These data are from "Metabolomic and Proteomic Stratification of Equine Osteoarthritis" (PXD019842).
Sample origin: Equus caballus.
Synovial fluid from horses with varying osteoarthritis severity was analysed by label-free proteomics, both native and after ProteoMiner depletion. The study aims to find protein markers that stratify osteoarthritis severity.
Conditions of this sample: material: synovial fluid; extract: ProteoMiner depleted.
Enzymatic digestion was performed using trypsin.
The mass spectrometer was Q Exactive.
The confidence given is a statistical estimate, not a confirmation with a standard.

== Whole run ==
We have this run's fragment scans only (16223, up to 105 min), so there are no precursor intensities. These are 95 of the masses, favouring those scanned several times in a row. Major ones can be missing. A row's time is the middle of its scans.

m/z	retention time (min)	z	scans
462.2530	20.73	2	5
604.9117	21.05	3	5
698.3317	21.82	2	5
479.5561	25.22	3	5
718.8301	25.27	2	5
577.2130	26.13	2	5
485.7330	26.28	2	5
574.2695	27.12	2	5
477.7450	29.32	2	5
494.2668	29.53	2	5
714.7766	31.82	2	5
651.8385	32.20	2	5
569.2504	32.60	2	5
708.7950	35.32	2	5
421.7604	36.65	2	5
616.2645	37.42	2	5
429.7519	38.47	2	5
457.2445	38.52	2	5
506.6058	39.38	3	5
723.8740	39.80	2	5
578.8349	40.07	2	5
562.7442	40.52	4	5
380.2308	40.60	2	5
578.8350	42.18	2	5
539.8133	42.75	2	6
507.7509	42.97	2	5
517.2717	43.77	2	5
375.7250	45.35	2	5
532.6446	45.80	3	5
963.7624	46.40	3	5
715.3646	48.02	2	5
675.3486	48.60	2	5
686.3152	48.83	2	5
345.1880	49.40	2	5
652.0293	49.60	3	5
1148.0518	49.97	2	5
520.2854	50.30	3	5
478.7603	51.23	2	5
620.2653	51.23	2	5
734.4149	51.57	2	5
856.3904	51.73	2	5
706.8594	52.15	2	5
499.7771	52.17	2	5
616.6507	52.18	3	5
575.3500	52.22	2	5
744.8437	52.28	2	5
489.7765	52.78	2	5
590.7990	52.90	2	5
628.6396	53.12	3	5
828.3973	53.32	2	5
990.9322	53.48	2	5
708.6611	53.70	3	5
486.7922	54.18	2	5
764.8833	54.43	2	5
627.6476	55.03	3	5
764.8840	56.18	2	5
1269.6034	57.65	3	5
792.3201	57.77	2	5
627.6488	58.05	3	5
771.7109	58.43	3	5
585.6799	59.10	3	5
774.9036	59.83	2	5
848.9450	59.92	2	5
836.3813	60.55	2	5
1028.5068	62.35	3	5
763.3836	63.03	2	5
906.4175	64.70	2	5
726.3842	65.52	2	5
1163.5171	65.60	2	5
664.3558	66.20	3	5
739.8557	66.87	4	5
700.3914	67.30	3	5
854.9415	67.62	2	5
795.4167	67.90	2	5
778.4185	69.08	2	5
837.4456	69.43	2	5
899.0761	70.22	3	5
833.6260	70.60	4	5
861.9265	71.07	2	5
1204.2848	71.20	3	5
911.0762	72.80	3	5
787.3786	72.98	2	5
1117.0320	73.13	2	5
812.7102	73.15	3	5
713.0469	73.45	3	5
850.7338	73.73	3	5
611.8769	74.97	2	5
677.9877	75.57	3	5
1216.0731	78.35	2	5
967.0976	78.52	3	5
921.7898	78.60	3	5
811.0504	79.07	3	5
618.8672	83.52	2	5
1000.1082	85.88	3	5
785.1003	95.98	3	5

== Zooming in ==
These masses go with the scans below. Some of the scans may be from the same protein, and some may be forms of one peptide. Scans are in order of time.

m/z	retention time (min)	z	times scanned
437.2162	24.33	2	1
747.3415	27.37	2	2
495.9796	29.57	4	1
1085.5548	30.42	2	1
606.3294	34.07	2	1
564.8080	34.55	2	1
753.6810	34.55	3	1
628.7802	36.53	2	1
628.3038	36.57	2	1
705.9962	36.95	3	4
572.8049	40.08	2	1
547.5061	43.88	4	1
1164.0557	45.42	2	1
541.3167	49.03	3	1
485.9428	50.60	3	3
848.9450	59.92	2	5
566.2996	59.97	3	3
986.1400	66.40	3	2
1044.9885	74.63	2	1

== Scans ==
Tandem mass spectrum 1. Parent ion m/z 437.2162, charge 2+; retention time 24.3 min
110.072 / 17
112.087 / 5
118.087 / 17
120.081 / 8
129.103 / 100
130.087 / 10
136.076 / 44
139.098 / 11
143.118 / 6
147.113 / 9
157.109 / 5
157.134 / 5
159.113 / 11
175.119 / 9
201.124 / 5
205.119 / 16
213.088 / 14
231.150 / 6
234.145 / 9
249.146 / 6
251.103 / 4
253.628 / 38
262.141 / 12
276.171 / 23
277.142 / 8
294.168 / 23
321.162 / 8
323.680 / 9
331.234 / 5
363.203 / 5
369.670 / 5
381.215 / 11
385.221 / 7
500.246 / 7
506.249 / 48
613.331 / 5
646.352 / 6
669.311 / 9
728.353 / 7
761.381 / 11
Possible peptides:
  RHPDYSV (probable)
Protein: Albumin (ALB, P35747)
Interpreted peaks:
m/z 506.25: b4
m/z 136.08: Y immonium
m/z 253.63: b4++
m/z 294.17: b2
m/z 118.09: y1
m/z 110.07: H immonium
m/z 205.12: y2
m/z 213.09: int(PD)
m/z 669.31: b5
m/z 277.14: b2-NH3
m/z 369.67: b6-H2O++
m/z 112.09: R-NH3 immonium
m/z 251.10: int(YS)

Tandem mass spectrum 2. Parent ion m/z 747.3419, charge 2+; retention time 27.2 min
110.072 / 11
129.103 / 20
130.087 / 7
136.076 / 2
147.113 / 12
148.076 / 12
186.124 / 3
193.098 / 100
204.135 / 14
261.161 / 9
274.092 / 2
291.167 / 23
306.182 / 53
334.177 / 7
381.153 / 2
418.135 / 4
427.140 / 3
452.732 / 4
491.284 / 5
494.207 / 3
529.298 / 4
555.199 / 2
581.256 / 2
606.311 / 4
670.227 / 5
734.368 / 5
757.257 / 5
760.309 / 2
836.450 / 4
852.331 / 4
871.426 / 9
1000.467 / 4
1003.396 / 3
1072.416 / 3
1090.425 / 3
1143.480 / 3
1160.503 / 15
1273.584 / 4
Possible peptides:
  [+57.0215]-YIC[+57.0215]EHQDSISGK (probable)
Protein: Albumin (ALB, P35747)
Interpreted peaks:
m/z 193.10: a1
m/z 306.18: a2
m/z 291.17: y3
m/z 129.10: y1-H2O
m/z 1160.50: y10
m/z 204.14: y2
m/z 147.11: y1
m/z 110.07: H immonium
m/z 871.43: y8
m/z 130.09: y1-NH3
m/z 334.18: b2
m/z 491.28: y5
m/z 734.37: y7
m/z 606.31: y6
m/z 1000.47: y9
m/z 1273.58: y11
m/z 1072.42: b8-H2O
m/z 1090.43: b8
m/z 1143.48: y10-NH3
m/z 186.12: y2-H2O
m/z 1003.40: b7
m/z 427.14: int(C[+57.0215]EH)
m/z 494.21: b3
m/z 760.31: b5
m/z 381.15: int(HQD)
m/z 555.20: int(C[+57.0215]EHQ)
m/z 136.08: Y immonium

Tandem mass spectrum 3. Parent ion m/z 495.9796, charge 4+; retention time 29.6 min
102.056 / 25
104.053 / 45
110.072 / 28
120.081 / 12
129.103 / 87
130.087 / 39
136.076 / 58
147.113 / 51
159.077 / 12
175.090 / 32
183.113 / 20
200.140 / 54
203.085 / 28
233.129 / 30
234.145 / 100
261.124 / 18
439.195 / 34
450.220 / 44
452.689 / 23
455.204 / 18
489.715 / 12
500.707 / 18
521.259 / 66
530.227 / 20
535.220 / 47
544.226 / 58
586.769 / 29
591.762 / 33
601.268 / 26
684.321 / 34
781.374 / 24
Possible peptides:
  MATQHRDC[+57.0215]SLPYASESK (confident)
Protein: Fibulin-1 (FBLN1, A0A3Q2GXX5)
Interpreted peaks:
m/z 234.15: y2
m/z 129.10: y1-H2O
m/z 521.26: y5
m/z 136.08: Y immonium
m/z 544.23: b9++
m/z 147.11: y1
m/z 535.22: b9-H2O++
m/z 104.05: M immonium
m/z 450.22: y4
m/z 130.09: y1-NH3
m/z 684.32: y6
m/z 591.76: b10-H2O++
m/z 175.09: a2
m/z 233.13: int(PY-CO)
m/z 203.09: b2
m/z 110.07: H immonium
m/z 102.06: E immonium
m/z 781.37: y7
m/z 500.71: b8++
m/z 261.12: int(PY)
m/z 159.08: int(AS)

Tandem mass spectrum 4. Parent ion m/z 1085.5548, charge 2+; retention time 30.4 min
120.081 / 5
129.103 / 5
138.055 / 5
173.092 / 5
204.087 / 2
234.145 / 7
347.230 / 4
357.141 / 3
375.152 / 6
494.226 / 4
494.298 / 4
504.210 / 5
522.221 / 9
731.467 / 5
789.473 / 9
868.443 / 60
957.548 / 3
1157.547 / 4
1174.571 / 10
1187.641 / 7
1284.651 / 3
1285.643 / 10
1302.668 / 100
Possible peptides: unknown

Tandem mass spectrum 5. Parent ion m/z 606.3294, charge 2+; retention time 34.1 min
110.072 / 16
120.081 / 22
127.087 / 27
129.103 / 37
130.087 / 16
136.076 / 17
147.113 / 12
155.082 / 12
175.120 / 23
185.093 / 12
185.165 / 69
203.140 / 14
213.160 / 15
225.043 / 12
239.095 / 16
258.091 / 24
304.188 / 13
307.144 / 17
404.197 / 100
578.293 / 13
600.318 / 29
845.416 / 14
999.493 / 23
Possible peptides:
  IVGPSGTPVPC[+57.0215]K (confident)
Protein: Filamin A (FLNA, F7BH02)
Interpreted peaks:
m/z 404.20: y3
m/z 185.17: a2
m/z 129.10: y1-H2O
m/z 600.32: y5
m/z 127.09: int(GP-CO)
m/z 258.09: int(PC[+57.0215])
m/z 999.49: y10
m/z 307.14: y2
m/z 130.09: y1-NH3
m/z 213.16: b2
m/z 845.42: y8
m/z 155.08: int(GP)
m/z 185.09: int(PS)
m/z 147.11: y1

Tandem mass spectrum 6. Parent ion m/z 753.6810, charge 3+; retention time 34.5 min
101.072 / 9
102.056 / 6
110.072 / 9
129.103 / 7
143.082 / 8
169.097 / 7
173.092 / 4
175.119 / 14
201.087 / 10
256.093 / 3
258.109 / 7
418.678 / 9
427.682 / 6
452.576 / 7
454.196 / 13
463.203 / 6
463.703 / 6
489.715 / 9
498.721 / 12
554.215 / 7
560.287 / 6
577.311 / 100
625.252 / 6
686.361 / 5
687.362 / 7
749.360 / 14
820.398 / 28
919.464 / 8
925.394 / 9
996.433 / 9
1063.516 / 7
Possible peptides:
  C[+57.0215]QHQAQTAAAEGSVAGDPAFSR (confident)
Protein: Fibulin-7 (FBLN7, F6WD07)
Interpreted peaks:
m/z 577.31: y5
m/z 820.40: y8
m/z 749.36: y7
m/z 175.12: y1
m/z 454.20: b8-H2O++
m/z 498.72: b9++
m/z 201.09: int(AE)
m/z 101.07: Q immonium
m/z 489.72: b9-H2O++
m/z 925.39: b8
m/z 110.07: H immonium
m/z 996.43: b9
m/z 418.68: b7-H2O++
m/z 143.08: int(AA)
m/z 919.46: y9
m/z 169.10: int(PA)
m/z 258.11: int(AEG)
m/z 1063.52: y11
m/z 554.22: b4
m/z 427.68: b7++
m/z 625.25: b5
m/z 463.70: b8++ iso1
m/z 102.06: E immonium
m/z 560.29: y5-NH3
m/z 463.20: b8++
m/z 173.09: int(TA)

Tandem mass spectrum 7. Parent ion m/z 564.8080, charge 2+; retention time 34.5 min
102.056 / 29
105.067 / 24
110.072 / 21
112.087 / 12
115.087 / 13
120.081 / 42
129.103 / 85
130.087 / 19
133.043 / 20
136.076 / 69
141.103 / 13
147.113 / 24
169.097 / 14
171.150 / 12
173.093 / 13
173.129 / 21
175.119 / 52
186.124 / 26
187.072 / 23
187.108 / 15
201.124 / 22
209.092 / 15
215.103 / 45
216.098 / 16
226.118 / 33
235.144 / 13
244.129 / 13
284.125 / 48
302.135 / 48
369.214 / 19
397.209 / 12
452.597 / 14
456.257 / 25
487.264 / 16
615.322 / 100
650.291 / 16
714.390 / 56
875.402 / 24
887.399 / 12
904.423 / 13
Possible peptides:
  VDSLVGAGPASR (confident)
Protein: Endosialin (CD248, A0A3Q2HA78)
Interpreted peaks:
m/z 615.32: y7
m/z 714.39: y8
m/z 175.12: y1
m/z 284.13: b3-H2O
m/z 302.14: b3
m/z 215.10: b2
m/z 226.12: int(AGP)
m/z 487.26: y5
m/z 187.11: a2
m/z 397.21: b4-H2O
m/z 112.09: R-NH3 immonium

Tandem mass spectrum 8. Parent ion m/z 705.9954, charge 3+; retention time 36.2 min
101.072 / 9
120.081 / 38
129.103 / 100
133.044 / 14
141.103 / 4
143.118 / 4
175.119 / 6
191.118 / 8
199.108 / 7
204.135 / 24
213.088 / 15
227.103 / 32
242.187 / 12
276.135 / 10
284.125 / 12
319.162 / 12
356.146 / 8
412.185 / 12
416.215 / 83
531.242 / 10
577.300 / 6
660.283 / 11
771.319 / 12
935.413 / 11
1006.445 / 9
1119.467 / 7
Possible peptides:
  LKPEPDAQC[+57.0215]AAFQEDPD[+57.0215]K (unlikely)
Protein: Albumin (ALB, P35747), if the peptide is right
Interpreted peaks:
m/z 129.10: y1-H2O
m/z 416.22: y3
m/z 120.08: F immonium
m/z 227.10: int(PE)
m/z 213.09: int(PD)
m/z 133.04: C(cam) immonium
m/z 319.16: y2
m/z 412.19: int(PDAQ)
m/z 771.32: y6-NH3
m/z 242.19: b2
m/z 284.13: int(PDA)
m/z 660.28: y5
m/z 935.41: y7
m/z 531.24: y4
m/z 276.14: int(FQ)
m/z 101.07: Q immonium
m/z 1006.45: y8
m/z 199.11: int(PE-CO)

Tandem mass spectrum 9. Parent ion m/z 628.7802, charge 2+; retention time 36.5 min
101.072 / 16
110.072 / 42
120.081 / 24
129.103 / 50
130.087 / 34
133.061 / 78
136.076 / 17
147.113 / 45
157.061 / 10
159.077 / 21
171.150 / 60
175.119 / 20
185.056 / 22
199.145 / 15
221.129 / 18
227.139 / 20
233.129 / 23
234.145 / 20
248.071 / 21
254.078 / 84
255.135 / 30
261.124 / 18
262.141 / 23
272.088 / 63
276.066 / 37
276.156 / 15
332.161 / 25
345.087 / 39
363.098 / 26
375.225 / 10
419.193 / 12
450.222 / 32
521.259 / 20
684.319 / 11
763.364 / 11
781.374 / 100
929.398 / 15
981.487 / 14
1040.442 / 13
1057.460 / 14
Against scan 3, this peptide measures about 724.34 Da lighter. Recurring here: that scan's y1, y2, y4, y5, y6 and y7.
Possible peptides:
  DC[+57.0215]SLPYASESK (confident)
Protein: Fibulin-1 (FBLN1, A0A3Q2GXX5)
Interpreted peaks:
m/z 781.37: y7
m/z 129.10: y1-H2O
m/z 147.11: y1
m/z 345.09: b3-H2O
m/z 276.07: b2
m/z 130.09: y1-NH3
m/z 450.22: y4
m/z 363.10: b3
m/z 332.16: int(PYA)
m/z 248.07: a2
m/z 234.15: y2
m/z 521.26: y5
m/z 136.08: Y immonium
m/z 981.49: y9
m/z 419.19: int(PYAS)
m/z 684.32: y6
m/z 763.36: y7-H2O

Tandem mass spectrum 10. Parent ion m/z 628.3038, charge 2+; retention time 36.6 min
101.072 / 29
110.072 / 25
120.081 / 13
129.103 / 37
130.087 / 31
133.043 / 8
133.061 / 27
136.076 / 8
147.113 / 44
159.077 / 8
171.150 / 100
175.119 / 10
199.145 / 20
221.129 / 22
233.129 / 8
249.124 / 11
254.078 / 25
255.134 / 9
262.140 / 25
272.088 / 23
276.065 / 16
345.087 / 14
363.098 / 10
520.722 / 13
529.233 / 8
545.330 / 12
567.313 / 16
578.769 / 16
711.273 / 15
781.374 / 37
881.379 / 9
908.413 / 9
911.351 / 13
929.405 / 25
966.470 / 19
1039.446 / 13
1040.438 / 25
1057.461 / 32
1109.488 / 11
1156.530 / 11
Possible peptides:
  VVQC[+57.0215]SDLGLDK and a sodium ion in place of a proton (+21.982 Da), position not fixed by the fragments (probable)
Protein: Decorin (DCN, O46542)
Interpreted peaks:
m/z 171.15: a2
m/z 147.11: y1
m/z 129.10: y1-H2O
m/z 1057.46: y9
m/z 130.09: y1-NH3
m/z 101.07: Q immonium
m/z 1040.44: y9-NH3
m/z 929.41: y8
m/z 262.14: y2
m/z 199.15: b2
m/z 578.77: y10++
m/z 711.27: b6
m/z 520.72: y9-NH3++
m/z 1039.45: y9-H2O
m/z 545.33: y5
m/z 1156.53: y10
m/z 1109.49: b10
m/z 881.38: b8
m/z 133.04: C(cam) immonium
m/z 529.23: y9++

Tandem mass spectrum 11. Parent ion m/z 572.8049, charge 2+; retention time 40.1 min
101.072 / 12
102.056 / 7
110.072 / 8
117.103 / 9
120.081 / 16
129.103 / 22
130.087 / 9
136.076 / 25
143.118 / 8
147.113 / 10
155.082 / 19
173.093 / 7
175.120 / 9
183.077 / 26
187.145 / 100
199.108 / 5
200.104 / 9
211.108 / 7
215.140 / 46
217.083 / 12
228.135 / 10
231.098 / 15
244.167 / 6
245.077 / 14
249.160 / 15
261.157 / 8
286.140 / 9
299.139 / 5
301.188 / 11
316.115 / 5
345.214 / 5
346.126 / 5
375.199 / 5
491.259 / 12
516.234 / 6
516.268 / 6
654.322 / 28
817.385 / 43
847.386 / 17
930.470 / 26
Possible peptides:
  TLIYYTNTR (confident)
Protein: Ig-like domain-containing protein (A0A3Q2L4D7)
Interpreted peaks:
m/z 187.15: a2
m/z 215.14: b2
m/z 817.39: y6
m/z 654.32: y5
m/z 930.47: y7
m/z 136.08: Y immonium
m/z 491.26: y4
m/z 175.12: y1

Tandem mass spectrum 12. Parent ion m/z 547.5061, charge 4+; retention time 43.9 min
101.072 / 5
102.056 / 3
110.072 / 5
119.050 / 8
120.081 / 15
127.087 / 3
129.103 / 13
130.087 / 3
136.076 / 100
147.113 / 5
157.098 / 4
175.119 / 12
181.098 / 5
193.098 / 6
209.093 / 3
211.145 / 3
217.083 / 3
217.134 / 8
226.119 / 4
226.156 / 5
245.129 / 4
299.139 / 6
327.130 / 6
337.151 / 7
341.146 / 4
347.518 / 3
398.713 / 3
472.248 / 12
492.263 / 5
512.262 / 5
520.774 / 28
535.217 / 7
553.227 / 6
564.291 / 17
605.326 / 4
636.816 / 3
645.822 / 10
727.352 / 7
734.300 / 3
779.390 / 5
Possible peptides:
  EPQDTYYYSPFSSPH[+57.0215]RR (unlikely)
Protein: Clusterin (CLU, Q29482), if the peptide is right
Interpreted peaks:
m/z 136.08: Y immonium
m/z 520.77: y8++
m/z 564.29: y9++
m/z 120.08: F immonium
m/z 472.25: y7++
m/z 175.12: y1
m/z 645.82: y10++
m/z 217.13: int(PF-CO)
m/z 337.15: b3-H2O
m/z 727.35: y11++
m/z 553.23: b5-H2O
m/z 110.07: H immonium
m/z 101.07: Q immonium
m/z 512.26: y8-NH3++
m/z 779.39: y6-NH3
m/z 226.12: int(PQ)
m/z 245.13: int(PF)
m/z 605.33: y4-NH3
m/z 341.15: int(PQD)
m/z 209.09: b2-H2O
m/z 217.08: int(DT)
m/z 398.71: y6++
m/z 102.06: a1
m/z 636.82: y10-H2O++
m/z 347.52: y8+++
m/z 734.30: b6

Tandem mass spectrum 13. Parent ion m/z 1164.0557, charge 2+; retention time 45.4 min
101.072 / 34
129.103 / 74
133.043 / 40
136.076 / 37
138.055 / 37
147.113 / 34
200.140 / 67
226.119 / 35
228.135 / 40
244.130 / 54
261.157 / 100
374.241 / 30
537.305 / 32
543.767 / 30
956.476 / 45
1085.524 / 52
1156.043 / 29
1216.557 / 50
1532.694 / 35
Possible peptides:
  [+57.0215]-AVSDRELQEMSTQGSNYINK (unlikely)
Protein: Clusterin (CLU, Q29482), if the peptide is right
Interpreted peaks:
m/z 261.16: y2
m/z 129.10: y1-H2O
m/z 200.14: a2
m/z 244.13: y2-NH3
m/z 1085.52: b9
m/z 1216.56: b10
m/z 956.48: b8
m/z 228.14: b2
m/z 136.08: Y immonium
m/z 1532.69: b13
m/z 101.07: a1
m/z 147.11: y1
m/z 537.31: y4
m/z 374.24: y3

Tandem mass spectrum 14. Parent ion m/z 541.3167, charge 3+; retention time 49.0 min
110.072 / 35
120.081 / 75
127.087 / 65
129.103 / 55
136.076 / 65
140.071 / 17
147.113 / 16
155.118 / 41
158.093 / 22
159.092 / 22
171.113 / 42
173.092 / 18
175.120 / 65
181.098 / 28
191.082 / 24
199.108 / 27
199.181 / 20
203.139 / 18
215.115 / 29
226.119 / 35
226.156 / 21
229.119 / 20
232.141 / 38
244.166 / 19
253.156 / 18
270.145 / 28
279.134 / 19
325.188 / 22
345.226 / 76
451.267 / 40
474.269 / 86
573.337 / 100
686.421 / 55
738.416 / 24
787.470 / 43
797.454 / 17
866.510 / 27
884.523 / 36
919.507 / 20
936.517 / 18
Possible peptides:
  [+26.0157]-KAPQVSTPTLVEIGR (probable)
Protein: Albumin (ALB, P35747)
Interpreted peaks:
m/z 573.34: y5
m/z 474.27: y4
m/z 345.23: y3
m/z 175.12: y1
m/z 686.42: y6
m/z 787.47: y7
m/z 171.11: int(IG)
m/z 155.12: b1
m/z 451.27: b4
m/z 232.14: y2
m/z 884.52: y8
m/z 226.12: int(PQ)
m/z 215.12: y2-NH3
m/z 181.10: int(TP-H2O)
m/z 199.11: int(TP)
m/z 866.51: y8-H2O
m/z 738.42: b7
m/z 325.19: int(PQV)
m/z 158.09: y1-NH3
m/z 226.16: b2
m/z 229.12: int(VE)
m/z 936.52: b9

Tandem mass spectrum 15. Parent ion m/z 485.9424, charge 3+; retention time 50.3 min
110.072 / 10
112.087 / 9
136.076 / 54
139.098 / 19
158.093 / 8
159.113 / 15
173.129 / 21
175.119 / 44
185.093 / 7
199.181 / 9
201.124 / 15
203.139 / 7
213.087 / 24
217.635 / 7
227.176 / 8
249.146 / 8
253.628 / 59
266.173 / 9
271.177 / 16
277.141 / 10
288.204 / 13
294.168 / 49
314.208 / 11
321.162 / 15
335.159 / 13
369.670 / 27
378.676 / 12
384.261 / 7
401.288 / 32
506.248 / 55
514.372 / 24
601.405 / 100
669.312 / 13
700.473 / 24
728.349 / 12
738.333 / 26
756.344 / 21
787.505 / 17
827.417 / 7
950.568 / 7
Compared with scan 1, this peptide measures about 582.39 Da heavier. Recurring here: scan 1's b2, b4, b4++ and b5. Shifted by that mass: scan 1's y1 to 700.47 (y6 here), y2 to 787.51 (y7 here).
Possible peptides:
  RHPDYSVSLLLR (confident)
Protein: Albumin (ALB, P35747)
Interpreted peaks:
m/z 601.41: y5
m/z 253.63: b4++
m/z 506.25: b4
m/z 136.08: Y immonium
m/z 294.17: b2
m/z 175.12: y1
m/z 401.29: y3
m/z 369.67: b6-H2O++
m/z 738.33: b6-H2O
m/z 700.47: y6
m/z 213.09: int(PD)
m/z 514.37: y4
m/z 756.34: b6
m/z 173.13: int(SL-CO)
m/z 787.51: y7
m/z 271.18: y2-NH3
m/z 201.12: int(SL)
m/z 288.20: y2
m/z 335.16: b5++
m/z 669.31: b5
m/z 728.35: a6
m/z 378.68: b6++
m/z 314.21: int(SLL)
m/z 110.07: H immonium
m/z 277.14: b2-NH3
m/z 112.09: R-NH3 immonium
m/z 266.17: a2
m/z 199.18: int(LL-CO)
m/z 158.09: y1-NH3
m/z 227.18: int(LL)
m/z 384.26: y3-NH3
m/z 185.09: int(PD-CO)
m/z 950.57: y8

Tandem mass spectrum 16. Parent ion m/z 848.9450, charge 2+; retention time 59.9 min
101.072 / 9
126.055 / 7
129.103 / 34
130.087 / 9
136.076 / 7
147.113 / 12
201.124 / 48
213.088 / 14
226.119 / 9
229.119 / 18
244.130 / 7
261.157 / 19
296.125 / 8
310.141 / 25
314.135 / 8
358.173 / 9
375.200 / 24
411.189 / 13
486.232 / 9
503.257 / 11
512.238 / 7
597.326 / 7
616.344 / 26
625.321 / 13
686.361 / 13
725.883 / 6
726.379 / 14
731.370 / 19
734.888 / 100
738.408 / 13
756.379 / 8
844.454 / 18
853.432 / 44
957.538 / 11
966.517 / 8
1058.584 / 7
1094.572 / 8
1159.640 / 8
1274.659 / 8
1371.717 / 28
Possible peptides:
  DLPPDTTLLDLQNNK (confident)
Protein: Decorin (DCN, O46542)
Interpreted peaks:
m/z 734.89: y13++
m/z 201.12: a2
m/z 853.43: b8
m/z 129.10: y1-H2O
m/z 1371.72: y12
m/z 616.34: y5
m/z 310.14: int(PPD)
m/z 375.20: y3
m/z 261.16: y2
m/z 731.37: y6
m/z 229.12: b2
m/z 844.45: y7
m/z 213.09: int(PD)
m/z 726.38: y13-NH3++
m/z 625.32: int(PPDTTL)
m/z 411.19: int(PPDT)
m/z 686.36: y12++
m/z 147.11: y1
m/z 957.54: y8
m/z 503.26: y4
m/z 101.07: Q immonium
m/z 130.09: y1-NH3
m/z 486.23: y4-NH3
m/z 358.17: y3-NH3
m/z 1159.64: y10
m/z 314.14: int(PDT)
m/z 1274.66: y11
m/z 296.13: int(PDT-H2O)
m/z 966.52: b9
m/z 1058.58: y9
m/z 512.24: int(PPDTT)
m/z 244.13: y2-NH3
m/z 725.88: y13-H2O++

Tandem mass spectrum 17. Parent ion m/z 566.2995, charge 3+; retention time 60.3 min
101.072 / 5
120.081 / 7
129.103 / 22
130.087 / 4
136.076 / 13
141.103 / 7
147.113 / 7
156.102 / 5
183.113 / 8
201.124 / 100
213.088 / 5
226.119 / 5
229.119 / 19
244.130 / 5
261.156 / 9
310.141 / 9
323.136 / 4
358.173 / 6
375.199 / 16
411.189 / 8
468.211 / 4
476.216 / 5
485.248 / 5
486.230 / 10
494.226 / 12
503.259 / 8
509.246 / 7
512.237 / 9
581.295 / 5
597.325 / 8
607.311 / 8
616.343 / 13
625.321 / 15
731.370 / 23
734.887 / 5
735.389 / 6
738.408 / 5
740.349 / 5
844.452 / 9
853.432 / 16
Same neutral mass as scan 16, at another charge and at about the same time. The peaks in common include scan 16's y1, y2, y3, y4, y5, y6, y7 and y13++.
Possible peptides:
  DLPPDTTLLDLQNNK (confident)
Protein: Decorin (DCN, O46542)
Interpreted peaks:
m/z 201.12: a2
m/z 731.37: y6
m/z 129.10: y1-H2O
m/z 229.12: b2
m/z 853.43: b8
m/z 375.20: y3
m/z 625.32: int(PPDTTL)
m/z 616.34: y5
m/z 486.23: y4-NH3
m/z 512.24: int(PPDTT)
m/z 844.45: y7
m/z 261.16: y2
m/z 310.14: int(PPD)
m/z 503.26: y4
m/z 411.19: int(PPDT)
m/z 147.11: y1
m/z 735.39: y13++ iso1
m/z 358.17: y3-NH3
m/z 740.35: b7
m/z 213.09: int(PD)
m/z 485.25: y4-H2O
m/z 734.89: y13++
m/z 244.13: y2-NH3
m/z 101.07: Q immonium
m/z 130.09: y1-NH3

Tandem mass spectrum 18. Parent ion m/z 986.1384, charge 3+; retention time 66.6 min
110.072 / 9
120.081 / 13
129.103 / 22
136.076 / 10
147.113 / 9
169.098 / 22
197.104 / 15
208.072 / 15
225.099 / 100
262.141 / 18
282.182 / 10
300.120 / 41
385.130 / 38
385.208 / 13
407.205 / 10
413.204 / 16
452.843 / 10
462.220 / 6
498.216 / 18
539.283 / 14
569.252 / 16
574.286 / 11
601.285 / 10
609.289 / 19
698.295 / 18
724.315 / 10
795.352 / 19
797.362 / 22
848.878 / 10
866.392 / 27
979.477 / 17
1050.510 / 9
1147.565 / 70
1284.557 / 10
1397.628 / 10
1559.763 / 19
Possible peptides:
  SHC[+57.0215]IAEVKEDDLPSDLPALAADFAEDK (confident)
Protein: Albumin (ALB, P35747)
Interpreted peaks:
m/z 225.10: b2
m/z 1147.57: y11
m/z 300.12: int(PSD)
m/z 385.13: b3
m/z 866.39: y8
m/z 129.10: y1-H2O
m/z 169.10: int(PA)
m/z 797.36: b7
m/z 609.29: y5
m/z 1559.76: y15
m/z 795.35: y7
m/z 698.30: b6
m/z 262.14: y2
m/z 498.22: b4
m/z 979.48: y9
m/z 569.25: b5
m/z 413.20: int(DLPS)
m/z 197.10: a2
m/z 539.28: int(PALAAD)
m/z 120.08: F immonium
m/z 574.29: y11++
m/z 282.18: int(LPA)
m/z 1397.63: b12
m/z 724.32: y6
m/z 1284.56: b11
m/z 848.88: b15++
m/z 1050.51: y10
m/z 110.07: H immonium
m/z 147.11: y1
m/z 462.22: y4

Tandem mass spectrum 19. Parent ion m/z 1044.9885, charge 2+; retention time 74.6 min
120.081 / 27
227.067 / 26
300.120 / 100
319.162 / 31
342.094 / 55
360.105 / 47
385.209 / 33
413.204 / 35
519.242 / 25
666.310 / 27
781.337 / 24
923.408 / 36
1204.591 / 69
Possible peptides:
  EDDLPSDLPALAADFAED[+57.0215]K (unlikely)
Protein: Albumin (ALB, P35747), if the peptide is right
Interpreted peaks:
m/z 300.12: int(PSD)
m/z 1204.59: y11
m/z 342.09: b3-H2O
m/z 360.11: b3
m/z 923.41: y8
m/z 413.20: int(DLPS)
m/z 319.16: y2
m/z 666.31: y5
m/z 120.08: F immonium
m/z 227.07: b2-H2O
m/z 519.24: y4
m/z 781.34: y6

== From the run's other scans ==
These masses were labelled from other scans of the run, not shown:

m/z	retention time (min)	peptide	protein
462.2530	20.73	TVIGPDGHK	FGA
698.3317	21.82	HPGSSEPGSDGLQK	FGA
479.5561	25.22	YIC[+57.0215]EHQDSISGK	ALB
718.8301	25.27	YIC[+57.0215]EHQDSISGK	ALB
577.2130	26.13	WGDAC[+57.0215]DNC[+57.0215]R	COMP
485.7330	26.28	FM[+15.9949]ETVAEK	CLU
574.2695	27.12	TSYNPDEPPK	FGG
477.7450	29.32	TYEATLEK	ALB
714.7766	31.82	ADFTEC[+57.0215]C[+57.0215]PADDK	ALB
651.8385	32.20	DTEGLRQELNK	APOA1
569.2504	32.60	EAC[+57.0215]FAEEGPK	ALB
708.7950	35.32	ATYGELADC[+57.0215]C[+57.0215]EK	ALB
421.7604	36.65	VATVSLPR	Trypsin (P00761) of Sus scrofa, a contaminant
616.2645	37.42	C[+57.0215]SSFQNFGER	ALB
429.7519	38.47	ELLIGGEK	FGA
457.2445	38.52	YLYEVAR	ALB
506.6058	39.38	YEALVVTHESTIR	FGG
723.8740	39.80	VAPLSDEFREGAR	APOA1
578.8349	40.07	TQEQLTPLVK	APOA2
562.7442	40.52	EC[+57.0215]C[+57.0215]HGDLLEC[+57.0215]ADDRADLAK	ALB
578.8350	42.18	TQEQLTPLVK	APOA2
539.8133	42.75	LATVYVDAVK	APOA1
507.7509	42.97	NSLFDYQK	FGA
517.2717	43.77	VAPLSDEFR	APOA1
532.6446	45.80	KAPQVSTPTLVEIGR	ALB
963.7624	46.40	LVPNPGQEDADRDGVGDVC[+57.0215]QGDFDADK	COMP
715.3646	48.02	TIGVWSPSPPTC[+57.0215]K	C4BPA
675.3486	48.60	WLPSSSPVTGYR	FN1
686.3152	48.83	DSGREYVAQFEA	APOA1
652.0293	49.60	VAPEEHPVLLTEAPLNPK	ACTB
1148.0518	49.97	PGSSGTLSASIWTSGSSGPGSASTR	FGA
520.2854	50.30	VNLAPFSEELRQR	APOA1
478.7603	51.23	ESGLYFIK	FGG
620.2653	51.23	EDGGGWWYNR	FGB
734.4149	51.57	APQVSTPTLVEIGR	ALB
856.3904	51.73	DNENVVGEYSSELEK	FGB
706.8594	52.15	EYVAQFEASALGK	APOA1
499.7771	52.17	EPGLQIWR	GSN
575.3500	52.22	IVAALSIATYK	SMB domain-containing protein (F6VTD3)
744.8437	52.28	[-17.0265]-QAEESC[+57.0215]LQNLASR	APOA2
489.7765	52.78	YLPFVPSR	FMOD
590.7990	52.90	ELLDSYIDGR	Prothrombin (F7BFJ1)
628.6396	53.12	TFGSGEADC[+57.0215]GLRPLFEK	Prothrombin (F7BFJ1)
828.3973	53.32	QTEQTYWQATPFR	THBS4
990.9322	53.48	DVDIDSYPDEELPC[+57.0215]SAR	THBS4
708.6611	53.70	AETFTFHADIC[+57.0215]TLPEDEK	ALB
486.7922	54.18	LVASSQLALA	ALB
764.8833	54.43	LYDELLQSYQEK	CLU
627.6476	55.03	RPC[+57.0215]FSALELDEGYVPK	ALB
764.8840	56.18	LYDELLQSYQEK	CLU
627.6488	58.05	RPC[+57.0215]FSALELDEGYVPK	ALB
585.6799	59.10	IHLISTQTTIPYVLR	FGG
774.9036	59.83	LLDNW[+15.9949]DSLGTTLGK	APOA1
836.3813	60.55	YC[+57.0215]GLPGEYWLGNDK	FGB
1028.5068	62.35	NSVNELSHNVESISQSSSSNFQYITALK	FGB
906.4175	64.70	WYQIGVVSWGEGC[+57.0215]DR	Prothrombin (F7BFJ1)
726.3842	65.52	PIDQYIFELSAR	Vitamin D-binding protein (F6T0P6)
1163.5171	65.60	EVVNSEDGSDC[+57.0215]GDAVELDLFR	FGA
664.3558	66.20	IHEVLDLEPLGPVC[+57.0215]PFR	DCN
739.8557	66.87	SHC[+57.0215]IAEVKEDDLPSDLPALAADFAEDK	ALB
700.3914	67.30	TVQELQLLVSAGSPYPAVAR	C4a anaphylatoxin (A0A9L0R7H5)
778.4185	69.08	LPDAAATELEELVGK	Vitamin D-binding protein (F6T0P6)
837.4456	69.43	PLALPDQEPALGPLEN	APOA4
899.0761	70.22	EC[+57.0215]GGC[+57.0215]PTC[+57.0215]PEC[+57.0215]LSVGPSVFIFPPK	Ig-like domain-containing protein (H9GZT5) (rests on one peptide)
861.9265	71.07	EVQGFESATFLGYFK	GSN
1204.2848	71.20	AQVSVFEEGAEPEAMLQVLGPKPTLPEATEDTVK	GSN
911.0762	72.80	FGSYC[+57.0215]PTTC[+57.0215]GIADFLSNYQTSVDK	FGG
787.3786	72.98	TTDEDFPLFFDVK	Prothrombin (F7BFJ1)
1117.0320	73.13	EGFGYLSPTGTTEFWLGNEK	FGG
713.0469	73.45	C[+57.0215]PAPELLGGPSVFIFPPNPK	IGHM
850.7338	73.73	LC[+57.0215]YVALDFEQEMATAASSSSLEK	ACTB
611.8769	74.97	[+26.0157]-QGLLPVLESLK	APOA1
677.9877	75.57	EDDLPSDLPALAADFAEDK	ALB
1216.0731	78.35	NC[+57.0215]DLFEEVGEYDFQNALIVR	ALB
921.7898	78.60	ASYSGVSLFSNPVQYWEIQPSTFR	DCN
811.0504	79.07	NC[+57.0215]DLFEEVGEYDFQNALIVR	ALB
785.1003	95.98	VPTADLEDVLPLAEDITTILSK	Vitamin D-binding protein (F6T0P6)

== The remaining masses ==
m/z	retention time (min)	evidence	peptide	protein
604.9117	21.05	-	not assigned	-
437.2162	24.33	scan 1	RHPDYSV	ALB
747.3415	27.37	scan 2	[+57.0215]-YIC[+57.0215]EHQDSISGK	ALB
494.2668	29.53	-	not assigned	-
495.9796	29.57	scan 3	MATQHRDC[+57.0215]SLPYASESK	FBLN1
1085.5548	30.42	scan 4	not assigned	-
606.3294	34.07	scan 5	IVGPSGTPVPC[+57.0215]K	FLNA
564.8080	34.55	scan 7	VDSLVGAGPASR	CD248
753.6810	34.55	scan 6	C[+57.0215]QHQAQTAAAEGSVAGDPAFSR	FBLN7
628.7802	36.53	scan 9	DC[+57.0215]SLPYASESK	FBLN1
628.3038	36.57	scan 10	VVQC[+57.0215]SDLGLDK with a sodium ion in place of a proton (+21.982 Da) (unlocalised)	DCN
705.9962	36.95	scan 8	LKPEPDAQC[+57.0215]AAFQEDPD[+57.0215]K (only a guess)	ALB, if the peptide is right
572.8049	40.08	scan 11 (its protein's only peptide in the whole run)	TLIYYTNTR	Ig-like domain-containing protein (A0A3Q2L4D7) (rests on one peptide)
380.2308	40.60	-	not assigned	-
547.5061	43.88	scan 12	EPQDTYYYSPFSSPH[+57.0215]RR (only a guess)	CLU, if the peptide is right
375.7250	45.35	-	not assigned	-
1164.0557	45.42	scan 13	[+57.0215]-AVSDRELQEMSTQGSNYINK (only a guess)	CLU, if the peptide is right
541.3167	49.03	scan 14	[+26.0157]-KAPQVSTPTLVEIGR	ALB
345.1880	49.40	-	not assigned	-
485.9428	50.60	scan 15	RHPDYSVSLLLR	ALB
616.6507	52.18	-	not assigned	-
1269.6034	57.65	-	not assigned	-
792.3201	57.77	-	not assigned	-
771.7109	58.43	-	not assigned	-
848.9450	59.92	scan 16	DLPPDTTLLDLQNNK	DCN
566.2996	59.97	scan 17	DLPPDTTLLDLQNNK	DCN
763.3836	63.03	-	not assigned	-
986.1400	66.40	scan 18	SHC[+57.0215]IAEVKEDDLPSDLPALAADFAEDK	ALB
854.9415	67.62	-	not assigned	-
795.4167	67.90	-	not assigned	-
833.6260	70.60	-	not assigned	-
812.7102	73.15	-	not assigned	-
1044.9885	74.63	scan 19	EDDLPSDLPALAADFAED[+57.0215]K (only a guess)	ALB, if the peptide is right
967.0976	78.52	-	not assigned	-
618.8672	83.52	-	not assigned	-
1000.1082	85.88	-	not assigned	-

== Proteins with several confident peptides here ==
- Scans 1, 2, 14, 15 and 18: 5 peptides of Albumin (ALB, P35747). These scans cover residues 286-297, 310-336, 360-371 and 437-451 of its 607 residues. Scans 8 and 19 may belong here too.
- Scans 3 and 9: 2 peptides of Fibulin-1 (FBLN1, A0A3Q2GXX5). These scans cover residues 42-58 of its 705 residues.
- Scans 10, 16 and 17: 2 peptides of Decorin (DCN, O46542). These scans cover residues 65-75 and 79-93 of its 360 residues.